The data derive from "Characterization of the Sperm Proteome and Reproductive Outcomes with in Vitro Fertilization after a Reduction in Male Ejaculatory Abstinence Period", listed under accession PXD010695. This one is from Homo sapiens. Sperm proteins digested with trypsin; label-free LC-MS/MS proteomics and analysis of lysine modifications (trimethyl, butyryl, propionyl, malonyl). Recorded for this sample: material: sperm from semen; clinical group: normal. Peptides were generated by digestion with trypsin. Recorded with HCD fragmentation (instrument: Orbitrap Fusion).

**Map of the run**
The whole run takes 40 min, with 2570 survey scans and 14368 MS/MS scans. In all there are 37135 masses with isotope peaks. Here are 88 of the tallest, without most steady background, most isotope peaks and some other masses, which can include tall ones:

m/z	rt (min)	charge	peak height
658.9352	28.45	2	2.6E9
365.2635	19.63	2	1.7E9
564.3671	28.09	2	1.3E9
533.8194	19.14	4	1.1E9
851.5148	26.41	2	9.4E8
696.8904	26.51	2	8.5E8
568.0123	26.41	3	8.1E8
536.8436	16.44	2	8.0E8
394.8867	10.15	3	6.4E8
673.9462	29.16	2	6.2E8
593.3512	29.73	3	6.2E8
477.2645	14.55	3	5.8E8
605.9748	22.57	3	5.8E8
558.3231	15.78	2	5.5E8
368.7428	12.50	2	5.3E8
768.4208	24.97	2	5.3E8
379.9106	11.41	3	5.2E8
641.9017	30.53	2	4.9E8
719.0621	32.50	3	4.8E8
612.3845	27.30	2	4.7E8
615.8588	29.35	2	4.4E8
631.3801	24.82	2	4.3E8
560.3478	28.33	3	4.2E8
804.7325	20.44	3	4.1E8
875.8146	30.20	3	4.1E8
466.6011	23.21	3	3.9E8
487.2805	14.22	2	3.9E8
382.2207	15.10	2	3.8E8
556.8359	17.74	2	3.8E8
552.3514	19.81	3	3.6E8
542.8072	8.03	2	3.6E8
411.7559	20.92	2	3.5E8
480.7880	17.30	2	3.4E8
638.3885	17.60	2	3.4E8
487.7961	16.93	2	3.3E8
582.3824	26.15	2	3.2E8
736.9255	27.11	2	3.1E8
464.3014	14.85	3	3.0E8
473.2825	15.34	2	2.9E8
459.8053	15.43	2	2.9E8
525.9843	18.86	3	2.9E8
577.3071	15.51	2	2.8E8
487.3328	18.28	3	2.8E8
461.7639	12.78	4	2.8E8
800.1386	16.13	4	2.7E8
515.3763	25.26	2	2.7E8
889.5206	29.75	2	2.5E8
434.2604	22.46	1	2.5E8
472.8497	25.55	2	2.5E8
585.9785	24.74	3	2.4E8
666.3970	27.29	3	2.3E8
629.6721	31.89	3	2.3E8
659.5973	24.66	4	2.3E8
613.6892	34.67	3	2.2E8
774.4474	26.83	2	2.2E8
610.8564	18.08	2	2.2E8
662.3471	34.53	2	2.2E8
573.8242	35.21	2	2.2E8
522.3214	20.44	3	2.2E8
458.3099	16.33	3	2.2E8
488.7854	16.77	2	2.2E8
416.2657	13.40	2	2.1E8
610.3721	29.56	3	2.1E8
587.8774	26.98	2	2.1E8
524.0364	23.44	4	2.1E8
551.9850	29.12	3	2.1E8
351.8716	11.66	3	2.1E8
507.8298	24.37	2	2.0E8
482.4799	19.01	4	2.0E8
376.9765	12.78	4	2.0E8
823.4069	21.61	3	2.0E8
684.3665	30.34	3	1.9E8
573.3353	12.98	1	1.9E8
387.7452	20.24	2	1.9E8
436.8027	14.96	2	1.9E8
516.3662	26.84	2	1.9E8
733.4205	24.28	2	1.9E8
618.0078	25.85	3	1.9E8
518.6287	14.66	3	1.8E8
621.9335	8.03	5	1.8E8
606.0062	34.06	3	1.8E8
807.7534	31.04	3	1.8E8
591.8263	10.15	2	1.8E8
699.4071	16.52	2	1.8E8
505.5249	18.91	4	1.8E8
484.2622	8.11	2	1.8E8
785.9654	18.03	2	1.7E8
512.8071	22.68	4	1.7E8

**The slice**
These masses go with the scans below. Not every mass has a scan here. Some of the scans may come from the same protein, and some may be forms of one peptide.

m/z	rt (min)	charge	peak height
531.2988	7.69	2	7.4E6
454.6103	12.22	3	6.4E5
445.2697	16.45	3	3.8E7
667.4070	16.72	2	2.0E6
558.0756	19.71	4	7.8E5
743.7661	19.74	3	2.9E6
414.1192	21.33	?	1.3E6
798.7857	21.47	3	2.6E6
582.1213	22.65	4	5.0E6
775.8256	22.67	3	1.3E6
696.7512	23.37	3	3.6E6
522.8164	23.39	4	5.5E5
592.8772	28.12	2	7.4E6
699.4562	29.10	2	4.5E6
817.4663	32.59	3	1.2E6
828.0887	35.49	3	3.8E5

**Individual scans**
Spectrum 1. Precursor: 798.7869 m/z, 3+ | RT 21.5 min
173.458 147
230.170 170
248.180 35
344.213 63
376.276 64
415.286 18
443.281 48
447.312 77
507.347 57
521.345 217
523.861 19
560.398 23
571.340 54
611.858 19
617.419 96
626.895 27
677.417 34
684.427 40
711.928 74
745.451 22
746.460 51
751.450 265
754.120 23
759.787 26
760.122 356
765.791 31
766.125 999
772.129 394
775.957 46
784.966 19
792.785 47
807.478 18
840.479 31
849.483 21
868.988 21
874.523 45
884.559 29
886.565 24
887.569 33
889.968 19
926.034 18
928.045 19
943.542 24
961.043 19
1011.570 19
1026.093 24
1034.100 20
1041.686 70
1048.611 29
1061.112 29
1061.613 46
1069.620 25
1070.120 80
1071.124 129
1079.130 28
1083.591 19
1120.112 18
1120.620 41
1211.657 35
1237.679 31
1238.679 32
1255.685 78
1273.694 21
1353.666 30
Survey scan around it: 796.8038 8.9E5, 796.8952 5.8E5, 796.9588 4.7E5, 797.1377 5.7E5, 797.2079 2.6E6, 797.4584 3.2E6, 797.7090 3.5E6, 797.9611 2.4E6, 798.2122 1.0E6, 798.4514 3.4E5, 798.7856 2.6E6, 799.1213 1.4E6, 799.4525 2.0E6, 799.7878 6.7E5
Identified fragments: 376.28 y1 +K[TMT6plex], 447.31 y2 +A, 560.40 y3 +I, 617.42 y4 +G, 746.46 y5 +E, 874.52 y6 +Q, 1353.67 y11, 344.21 b1 +[TMT6plex]-N, 443.28 b2 +V, 571.34 b3 +Q, 684.43 b4 +L, 1041.69 b5 +K[TMT6plex], 521.35 b5^2, 626.90 b8^2 +PGG, 677.42 b9^2 +T, 943.54 y7-98, 1255.69 y11-98, 711.93 b10-98^2, 775.96 b11-98^2, 840.48 b12-98^2, 868.99 b13-98^2, 961.04 b15-98^2, 415.29 a2, 766.13 prec-98^3, 792.79 prec-18^3, 230.17 tag ion
First choice: [TMT6plex]-NVQLK[TMT6plex]PGGTS[Phospho]QEGIAK[TMT6plex]
Est. probability: 95%
Source protein: Sterile alpha motif domain-containing protein 15 (SAMD15, Q9P1V8)

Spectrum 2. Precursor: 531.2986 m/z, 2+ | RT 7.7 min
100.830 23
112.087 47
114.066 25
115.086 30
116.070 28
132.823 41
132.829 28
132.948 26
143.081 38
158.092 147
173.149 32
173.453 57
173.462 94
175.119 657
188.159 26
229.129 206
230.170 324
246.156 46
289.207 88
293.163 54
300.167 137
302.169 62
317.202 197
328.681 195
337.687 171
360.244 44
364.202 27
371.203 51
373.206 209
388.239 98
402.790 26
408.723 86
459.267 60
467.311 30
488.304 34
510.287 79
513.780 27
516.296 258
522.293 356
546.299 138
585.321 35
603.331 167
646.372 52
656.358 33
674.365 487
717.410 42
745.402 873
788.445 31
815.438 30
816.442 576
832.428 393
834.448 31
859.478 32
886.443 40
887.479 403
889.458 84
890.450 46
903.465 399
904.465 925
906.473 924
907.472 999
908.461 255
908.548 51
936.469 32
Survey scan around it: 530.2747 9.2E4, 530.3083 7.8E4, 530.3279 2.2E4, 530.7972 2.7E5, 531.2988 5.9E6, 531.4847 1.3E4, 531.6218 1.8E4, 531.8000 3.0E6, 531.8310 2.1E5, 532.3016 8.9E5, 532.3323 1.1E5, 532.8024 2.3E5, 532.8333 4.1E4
Identified fragments: 175.12 y1 +R, 246.16 y2 +A, 459.27 y5 +AAA, 546.30 y6 +S, 337.69 y7^2 +Q, 373.21 y8^2 +A, 317.20 b1 +[TMT6plex]-S, 388.24 b2 +A, 516.30 b3 +Q, 603.33 b4 +S, 674.37 b5 +A, 745.40 b6 +A, 816.44 b7 +A, 887.48 b8 +A, 158.09 y1-17, 229.13 y2-17, 300.17 y3-17, 371.20 y4-17, 328.68 y7-18^2, 585.32 b4-18, 656.36 b5-18, 289.21 a1, 360.24 a2, 488.30 a3, 646.37 a5, 717.41 a6, 788.45 a7, 859.48 a8, 522.29 prec-18^2, 115.09 AA-28 internal, 143.08 AA internal, 112.09 immonium R-17, 230.17 tag ion
First choice: [TMT6plex]-SAQSAAAAR
Est. probability: 90%

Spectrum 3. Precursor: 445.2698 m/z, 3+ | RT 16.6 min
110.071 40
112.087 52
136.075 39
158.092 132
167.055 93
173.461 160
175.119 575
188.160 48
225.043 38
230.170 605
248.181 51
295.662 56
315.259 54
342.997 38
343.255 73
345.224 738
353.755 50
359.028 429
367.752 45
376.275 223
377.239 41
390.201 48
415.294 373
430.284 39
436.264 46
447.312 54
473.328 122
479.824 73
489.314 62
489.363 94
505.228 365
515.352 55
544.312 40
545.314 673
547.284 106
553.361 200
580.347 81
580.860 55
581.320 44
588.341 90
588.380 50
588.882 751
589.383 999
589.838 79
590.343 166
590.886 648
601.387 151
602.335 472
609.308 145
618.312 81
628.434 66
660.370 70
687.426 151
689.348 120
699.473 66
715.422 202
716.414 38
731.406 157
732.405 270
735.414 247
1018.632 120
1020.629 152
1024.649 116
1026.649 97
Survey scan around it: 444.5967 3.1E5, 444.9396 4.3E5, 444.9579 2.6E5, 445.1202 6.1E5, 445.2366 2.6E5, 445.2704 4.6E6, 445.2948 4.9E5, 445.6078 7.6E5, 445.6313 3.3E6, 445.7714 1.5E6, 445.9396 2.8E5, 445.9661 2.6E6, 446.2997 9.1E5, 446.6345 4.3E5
Identified fragments: 175.12 y1 +R, 415.29 y5^2, 390.20 b1 +[TMT6plex]-C[Carbamidomethyl], 505.23 b2 +D, 618.31 b3 +I, 689.35 b4 +A, 580.35 b6^2 +LK[TMT6plex], 158.09 y1-17, 515.35 y2-17, 628.43 y3-17, 699.47 y4-17, 112.09 immonium R-17, 230.17 tag ion
First choice: [TMT6plex]-C[Carbamidomethyl]DIALK[TMT6plex]R
Est. probability: 90%
Source protein: Actin-like protein 7A (ACTL7A, Q9Y615)

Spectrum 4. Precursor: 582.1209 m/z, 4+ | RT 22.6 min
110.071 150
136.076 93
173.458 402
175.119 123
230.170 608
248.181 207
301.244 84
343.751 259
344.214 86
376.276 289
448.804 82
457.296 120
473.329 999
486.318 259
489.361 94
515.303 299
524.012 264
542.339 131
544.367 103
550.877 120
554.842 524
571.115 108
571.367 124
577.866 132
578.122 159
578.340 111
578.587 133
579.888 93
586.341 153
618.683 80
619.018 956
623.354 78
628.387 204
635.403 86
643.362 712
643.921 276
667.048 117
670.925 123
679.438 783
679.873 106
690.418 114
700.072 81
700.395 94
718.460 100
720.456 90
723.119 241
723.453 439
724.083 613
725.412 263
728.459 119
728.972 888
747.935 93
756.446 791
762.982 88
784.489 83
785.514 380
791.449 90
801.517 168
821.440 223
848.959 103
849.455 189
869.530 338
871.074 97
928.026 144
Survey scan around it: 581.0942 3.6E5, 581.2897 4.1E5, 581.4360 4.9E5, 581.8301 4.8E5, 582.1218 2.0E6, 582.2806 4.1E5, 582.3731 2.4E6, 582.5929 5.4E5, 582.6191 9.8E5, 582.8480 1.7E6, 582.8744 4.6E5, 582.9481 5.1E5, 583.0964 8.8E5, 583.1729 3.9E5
Identified fragments: 175.12 y1 +R, 801.52 y5, 579.89 y6^2 +K[TMT6plex], 643.92 y7^2 +Q, 679.44 y8^2 +A, 728.97 y9^2 +V, 486.32 y9^3, 785.51 y10^2 +I, 524.01 y10^3, 344.21 b1 +[TMT6plex]-N, 457.30 b2 +L, 586.34 b3 +E, 643.36 b4 +G, 756.45 b5 +I, 869.53 b6 +I, 762.98 b10^2, 784.49 y5-17, 635.40 y7-17^2, 670.93 y8-17^2, 720.46 y9-17^2, 577.87 prec-17^4, 230.17 tag ion
First choice: [TMT6plex]-NLEGIIVAQK[TMT6plex]PATK[TMT6plex]R
Est. probability: 99%
Source protein: Transmembrane and coiled-coil domain-containing protein 2 (TMCO2, Q7Z6W1)

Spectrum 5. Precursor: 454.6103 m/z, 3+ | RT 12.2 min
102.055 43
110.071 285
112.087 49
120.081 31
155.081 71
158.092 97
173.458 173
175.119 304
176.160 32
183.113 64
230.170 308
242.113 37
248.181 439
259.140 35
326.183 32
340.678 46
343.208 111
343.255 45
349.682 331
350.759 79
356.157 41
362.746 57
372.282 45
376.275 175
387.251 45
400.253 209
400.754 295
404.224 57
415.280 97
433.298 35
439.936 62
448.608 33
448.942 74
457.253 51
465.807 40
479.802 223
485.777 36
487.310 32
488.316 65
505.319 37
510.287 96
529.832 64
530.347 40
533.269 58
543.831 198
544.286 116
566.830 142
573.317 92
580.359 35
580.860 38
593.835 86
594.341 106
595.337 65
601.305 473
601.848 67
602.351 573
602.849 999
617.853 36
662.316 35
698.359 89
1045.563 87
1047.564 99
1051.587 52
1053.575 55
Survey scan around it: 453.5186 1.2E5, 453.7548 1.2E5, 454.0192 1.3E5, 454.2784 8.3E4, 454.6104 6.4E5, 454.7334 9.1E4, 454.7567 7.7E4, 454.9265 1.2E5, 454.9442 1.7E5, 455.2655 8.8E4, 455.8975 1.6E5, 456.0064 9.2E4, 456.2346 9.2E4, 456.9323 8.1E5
Identified fragments: 175.12 y1 +R, 404.22 y3 +QT, 533.27 y4 +E, 662.32 y5 +E, 510.29 y6^2 +K[TMT6plex], 343.26 b1 +[TMT6plex]-L, 350.76 b2^2 +K[TMT6plex], 415.28 b3^2 +E, 479.80 b4^2 +E, 543.83 b5^2 +Q, 158.09 y1-17, 259.14 y2-17, 448.61 prec-18^3, 102.06 immonium E, 112.09 immonium R-17, 230.17 tag ion
First choice: [TMT6plex]-LK[TMT6plex]EEQTR
Est. probability: 90%
Source protein: Serine/threonine-protein kinase TAO1 (TAOK1, Q7L7X3) (or a close relative)

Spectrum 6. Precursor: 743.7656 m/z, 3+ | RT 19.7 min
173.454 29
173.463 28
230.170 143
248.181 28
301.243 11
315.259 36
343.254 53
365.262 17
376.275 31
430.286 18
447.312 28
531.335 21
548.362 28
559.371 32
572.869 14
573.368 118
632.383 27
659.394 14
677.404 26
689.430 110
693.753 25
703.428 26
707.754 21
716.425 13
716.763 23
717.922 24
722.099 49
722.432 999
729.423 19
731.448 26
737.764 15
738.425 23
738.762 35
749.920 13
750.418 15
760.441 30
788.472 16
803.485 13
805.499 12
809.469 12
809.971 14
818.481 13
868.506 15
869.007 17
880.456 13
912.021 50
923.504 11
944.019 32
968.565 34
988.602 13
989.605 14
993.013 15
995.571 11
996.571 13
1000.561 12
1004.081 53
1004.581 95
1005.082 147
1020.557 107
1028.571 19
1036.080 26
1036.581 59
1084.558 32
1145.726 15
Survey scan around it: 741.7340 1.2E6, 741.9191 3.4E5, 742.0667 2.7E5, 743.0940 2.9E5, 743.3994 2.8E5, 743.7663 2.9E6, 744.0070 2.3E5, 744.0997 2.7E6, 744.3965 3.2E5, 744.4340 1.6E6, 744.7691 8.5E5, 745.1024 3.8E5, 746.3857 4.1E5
Identified fragments: 376.28 y1 +K[TMT6plex], 447.31 y2 +A, 548.36 y3 +T, 677.40 y4 +E, 1084.56 y7 +PYM[Oxidation], 749.92 y9^2 +GK[TMT6plex], 944.02 y13^2, 343.25 b1 +[TMT6plex]-I, 430.29 b2 +S, 531.34 b3 +T, 632.38 b4 +T, 731.45 b5 +V, 788.47 b6 +G, 1145.73 b7 +K[TMT6plex], 573.37 b7^2, 703.43 b9^2 +PY, 659.39 y4-18, 760.44 y5-64, 923.50 y6-64, 1020.56 y7-64, 717.92 y9-64^2, 912.02 y13-64^2, 315.26 a1, 722.43 prec-64^3, 737.76 prec-18^3, 230.17 tag ion, 750.42 y9^2 isotope
First choice: [TMT6plex]-ISTTVGK[TMT6plex]PYM[Oxidation]ETAK[TMT6plex]
Est. probability: 99%
Source protein: Actin-like protein 7A (ACTL7A, Q9Y615)

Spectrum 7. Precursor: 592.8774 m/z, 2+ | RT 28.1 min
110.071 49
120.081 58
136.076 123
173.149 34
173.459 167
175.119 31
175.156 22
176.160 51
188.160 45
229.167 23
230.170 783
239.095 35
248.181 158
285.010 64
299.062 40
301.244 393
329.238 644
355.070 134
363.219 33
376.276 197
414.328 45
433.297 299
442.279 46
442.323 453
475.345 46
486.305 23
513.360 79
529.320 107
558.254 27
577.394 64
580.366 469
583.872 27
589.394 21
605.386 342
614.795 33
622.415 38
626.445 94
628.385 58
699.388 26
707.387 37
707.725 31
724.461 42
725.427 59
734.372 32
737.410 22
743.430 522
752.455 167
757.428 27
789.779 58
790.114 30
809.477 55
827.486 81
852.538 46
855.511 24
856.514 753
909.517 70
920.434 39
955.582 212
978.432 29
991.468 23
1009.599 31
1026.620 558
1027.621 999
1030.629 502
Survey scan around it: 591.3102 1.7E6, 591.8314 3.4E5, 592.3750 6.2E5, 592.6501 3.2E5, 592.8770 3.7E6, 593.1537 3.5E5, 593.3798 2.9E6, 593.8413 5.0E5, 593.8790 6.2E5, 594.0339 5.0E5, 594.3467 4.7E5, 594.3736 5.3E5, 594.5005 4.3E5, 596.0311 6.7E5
Identified fragments: none
First choice: no reliable match
Some peaks fit a peptide that may have been co-isolated: [TMT6plex]-NNFEADAYFVK[TMT6plex], charge 3, m/z 592.65; its peaks: 376.28 y1, 475.35 y2, 622.42 y3, 734.37 b4, 856.51 y5, 920.43 b6, 991.47 b7

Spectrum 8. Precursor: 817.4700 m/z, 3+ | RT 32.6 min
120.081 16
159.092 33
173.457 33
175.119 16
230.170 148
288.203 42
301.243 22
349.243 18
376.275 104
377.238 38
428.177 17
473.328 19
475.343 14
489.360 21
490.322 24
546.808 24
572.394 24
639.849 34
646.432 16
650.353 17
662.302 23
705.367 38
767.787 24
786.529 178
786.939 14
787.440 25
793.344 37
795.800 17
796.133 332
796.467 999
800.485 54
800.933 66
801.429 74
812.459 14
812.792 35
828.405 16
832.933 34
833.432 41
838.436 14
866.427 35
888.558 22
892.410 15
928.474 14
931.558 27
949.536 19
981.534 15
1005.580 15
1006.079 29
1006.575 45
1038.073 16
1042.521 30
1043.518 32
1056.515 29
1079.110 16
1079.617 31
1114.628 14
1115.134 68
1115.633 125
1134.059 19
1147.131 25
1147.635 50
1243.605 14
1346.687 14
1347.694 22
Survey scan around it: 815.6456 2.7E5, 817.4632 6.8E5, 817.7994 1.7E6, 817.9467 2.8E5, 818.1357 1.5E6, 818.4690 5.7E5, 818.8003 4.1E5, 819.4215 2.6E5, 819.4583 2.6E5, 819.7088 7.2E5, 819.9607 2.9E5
Identified fragments: 376.28 y1 +K[TMT6plex], 489.36 y2 +I, 786.53 y5 +PSL, 572.39 y6^2 +K[TMT6plex], 377.24 b1 +[TMT6plex]-F, 490.32 b2 +L, 650.35 b3 +C[Carbamidomethyl], 866.43 b5 +SE, 832.93 b9^2, 1243.61 b8-64, 349.24 a1, 838.44 a5, 796.13 prec-64^3, 120.08 immonium F, 230.17 tag ion, 833.43 b9^2 isotope
First choice: [TMT6plex]-FLC[Carbamidomethyl]SEM[Oxidation]FFK[TMT6plex]PSLIK[TMT6plex]
Est. probability: 99%
Source protein: Actin-like protein 7A (ACTL7A, Q9Y615)

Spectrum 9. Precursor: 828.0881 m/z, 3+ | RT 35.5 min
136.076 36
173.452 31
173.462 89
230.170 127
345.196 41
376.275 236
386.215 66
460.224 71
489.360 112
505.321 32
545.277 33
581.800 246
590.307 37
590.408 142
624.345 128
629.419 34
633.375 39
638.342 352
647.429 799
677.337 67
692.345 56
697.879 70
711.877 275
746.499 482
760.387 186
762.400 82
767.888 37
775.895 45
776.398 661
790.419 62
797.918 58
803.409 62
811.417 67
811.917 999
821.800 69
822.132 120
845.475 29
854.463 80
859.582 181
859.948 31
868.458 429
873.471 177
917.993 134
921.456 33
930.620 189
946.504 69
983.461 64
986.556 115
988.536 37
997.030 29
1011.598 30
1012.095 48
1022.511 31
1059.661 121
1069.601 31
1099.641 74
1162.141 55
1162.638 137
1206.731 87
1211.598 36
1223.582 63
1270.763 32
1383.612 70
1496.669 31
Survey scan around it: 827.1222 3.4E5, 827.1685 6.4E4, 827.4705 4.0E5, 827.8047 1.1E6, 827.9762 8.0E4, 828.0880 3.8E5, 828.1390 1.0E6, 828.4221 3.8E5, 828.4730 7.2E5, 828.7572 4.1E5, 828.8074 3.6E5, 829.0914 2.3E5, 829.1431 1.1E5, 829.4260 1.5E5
Identified fragments: 386.22 y3 +PNR, 590.31 y5 +GF, 677.34 y6 +S, 790.42 y7 +L, 921.46 y8 +M, 1022.51 y9 +T, 1223.58 y12 +GGS, 1383.61 y13 +C[Carbamidomethyl], 345.20 b1 +[TMT6plex]-D, 760.39 b5, 873.47 b6 +I, 986.56 b7 +L, 1099.64 b8 +L, 845.48 a6, 230.17 tag ion
First choice: [TMT6plex]-DLMGNILLC[Carbamidomethyl]GGSTMLSGFPNR
Est. probability: 90%
Source protein: Actin-like protein 7A (ACTL7A, Q9Y615)
Probable second peptide in the scan: [TMT6plex]-DDK[TMT6plex]C[Carbamidomethyl]ANLFEALVGTLK[TMT6plex], charge 3, m/z 827.81; its peaks: 376.28 y1, 460.22 b2, 489.36 y2, 590.41 y3, 647.43 y4, 746.50 y5, 859.58 y6, 930.62 y7, 1059.66 y8, 1206.73 y9

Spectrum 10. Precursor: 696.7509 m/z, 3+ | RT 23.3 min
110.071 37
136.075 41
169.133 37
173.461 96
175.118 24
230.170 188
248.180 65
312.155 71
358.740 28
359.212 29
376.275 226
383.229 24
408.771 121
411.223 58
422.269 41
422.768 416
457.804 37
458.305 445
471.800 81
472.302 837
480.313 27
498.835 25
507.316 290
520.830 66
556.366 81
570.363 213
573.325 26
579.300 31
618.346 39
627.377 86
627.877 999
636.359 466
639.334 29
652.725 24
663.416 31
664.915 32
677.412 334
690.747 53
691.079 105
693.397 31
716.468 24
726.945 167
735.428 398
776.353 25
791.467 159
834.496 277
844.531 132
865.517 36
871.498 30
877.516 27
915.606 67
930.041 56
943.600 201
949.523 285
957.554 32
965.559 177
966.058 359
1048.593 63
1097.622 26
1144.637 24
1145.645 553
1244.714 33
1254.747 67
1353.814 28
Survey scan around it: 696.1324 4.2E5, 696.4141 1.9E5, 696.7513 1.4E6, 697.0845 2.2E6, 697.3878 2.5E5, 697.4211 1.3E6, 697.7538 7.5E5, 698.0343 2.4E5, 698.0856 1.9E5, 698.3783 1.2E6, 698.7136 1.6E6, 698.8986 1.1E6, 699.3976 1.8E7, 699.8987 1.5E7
Identified fragments: 376.28 y1 +K[TMT6plex], 507.32 y2 +M, 636.36 y3 +E, 735.43 y4 +V, 834.50 y5 +V, 949.52 y6 +D, 1048.59 y7 +V, 1145.65 y8 +P, 573.33 y8^2, 1244.71 y9 +V, 865.52 y11^2 +K[TMT6plex]Q, 359.21 b1 +[TMT6plex]-E, 716.47 b2 +K[TMT6plex], 358.74 b2^2, 844.53 b3 +Q, 422.77 b3^2, 943.60 b4 +V, 472.30 b4^2, 520.83 b5^2 +P, 570.36 b6^2 +V, 1254.75 b7 +D, 627.88 b7^2, 1353.81 b8 +V, 677.41 b8^2, 726.95 b9^2 +V, 791.47 b10^2 +E, 618.35 y3-18, 915.61 a4, 690.75 prec-18^3, 691.08 prec-17^3, 312.16 PVD internal, 411.22 VPVD internal, 639.33 PVDVVE internal, 230.17 tag ion
First choice: [TMT6plex]-EK[TMT6plex]QVPVDVVEMK[TMT6plex]
Est. probability: 99%
Source protein: Eukaryotic translation initiation factor 3 subunit B (EIF3B, P55884)

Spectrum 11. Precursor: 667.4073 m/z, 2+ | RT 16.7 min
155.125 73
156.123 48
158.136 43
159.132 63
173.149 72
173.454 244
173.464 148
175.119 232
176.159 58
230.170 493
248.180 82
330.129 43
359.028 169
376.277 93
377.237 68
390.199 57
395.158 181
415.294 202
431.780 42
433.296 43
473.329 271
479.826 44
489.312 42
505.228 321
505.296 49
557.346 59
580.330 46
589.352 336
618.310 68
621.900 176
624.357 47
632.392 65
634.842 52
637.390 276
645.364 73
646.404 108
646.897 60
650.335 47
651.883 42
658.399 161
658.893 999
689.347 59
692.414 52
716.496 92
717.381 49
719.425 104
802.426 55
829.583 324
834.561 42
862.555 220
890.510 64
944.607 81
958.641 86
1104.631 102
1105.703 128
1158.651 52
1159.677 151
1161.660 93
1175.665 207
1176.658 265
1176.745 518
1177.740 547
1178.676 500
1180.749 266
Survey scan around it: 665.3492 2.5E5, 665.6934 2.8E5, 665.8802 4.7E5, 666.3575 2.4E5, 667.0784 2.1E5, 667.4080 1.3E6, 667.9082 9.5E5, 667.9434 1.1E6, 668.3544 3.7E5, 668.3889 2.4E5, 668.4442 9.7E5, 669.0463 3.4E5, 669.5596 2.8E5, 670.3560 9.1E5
The same neutral mass as scan 3, at another charge and at about the same time. Shared peaks include scan 3's b1, b2, b3, b4, y1 and y5^2.
Identified fragments: 175.12 y1 +R, 716.50 y4 +ALK[TMT6plex], 829.58 y5 +I, 415.29 y5^2, 944.61 y6 +D, 390.20 b1 +[TMT6plex]-C[Carbamidomethyl], 505.23 b2 +D, 618.31 b3 +I, 689.35 b4 +A, 802.43 b5 +L, 1159.68 b6 +K[TMT6plex], 658.40 prec-18^2, 658.89 prec-17^2, 230.17 tag ion
First choice: [TMT6plex]-C[Carbamidomethyl]DIALK[TMT6plex]R
Est. probability: 99%
Source protein: Actin-like protein 7A (ACTL7A, Q9Y615)

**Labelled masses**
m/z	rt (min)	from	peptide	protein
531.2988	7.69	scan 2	[TMT6plex]-SAQSAAAAR	-
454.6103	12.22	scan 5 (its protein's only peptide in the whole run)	[TMT6plex]-LK[TMT6plex]EEQTR	TAOK1 (or a close relative) (rests on one peptide)
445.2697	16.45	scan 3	[TMT6plex]-C[Carbamidomethyl]DIALK[TMT6plex]R	ACTL7A
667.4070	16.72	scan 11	[TMT6plex]-C[Carbamidomethyl]DIALK[TMT6plex]R	ACTL7A
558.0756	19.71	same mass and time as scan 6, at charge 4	[TMT6plex]-ISTTVGK[TMT6plex]PYM[Oxidation]ETAK[TMT6plex]	ACTL7A
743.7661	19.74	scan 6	[TMT6plex]-ISTTVGK[TMT6plex]PYM[Oxidation]ETAK[TMT6plex]	ACTL7A
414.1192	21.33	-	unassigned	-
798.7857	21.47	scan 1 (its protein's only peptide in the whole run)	[TMT6plex]-NVQLK[TMT6plex]PGGTS[Phospho]QEGIAK[TMT6plex]	SAMD15 (rests on one peptide)
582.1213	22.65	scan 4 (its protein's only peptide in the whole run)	[TMT6plex]-NLEGIIVAQK[TMT6plex]PATK[TMT6plex]R	TMCO2 (rests on one peptide)
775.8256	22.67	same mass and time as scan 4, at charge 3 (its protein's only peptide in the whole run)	[TMT6plex]-NLEGIIVAQK[TMT6plex]PATK[TMT6plex]R	TMCO2 (rests on one peptide)
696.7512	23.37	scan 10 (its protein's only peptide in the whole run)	[TMT6plex]-EK[TMT6plex]QVPVDVVEMK[TMT6plex]	EIF3B (rests on one peptide)
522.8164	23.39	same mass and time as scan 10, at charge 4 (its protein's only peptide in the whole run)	[TMT6plex]-EK[TMT6plex]QVPVDVVEMK[TMT6plex]	EIF3B (rests on one peptide)
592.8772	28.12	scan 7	unassigned	-
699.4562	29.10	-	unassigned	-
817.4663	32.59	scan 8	[TMT6plex]-FLC[Carbamidomethyl]SEM[Oxidation]FFK[TMT6plex]PSLIK[TMT6plex]	ACTL7A
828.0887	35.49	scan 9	[TMT6plex]-DLMGNILLC[Carbamidomethyl]GGSTMLSGFPNR	ACTL7A

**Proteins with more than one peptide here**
- Scans 3, 6, 8, 9 and 11: 4 peptides of Actin-like protein 7A (ACTL7A, Q9Y615). These scans cover residues 95-108, 316-329 and 346-373 of its 435 residues.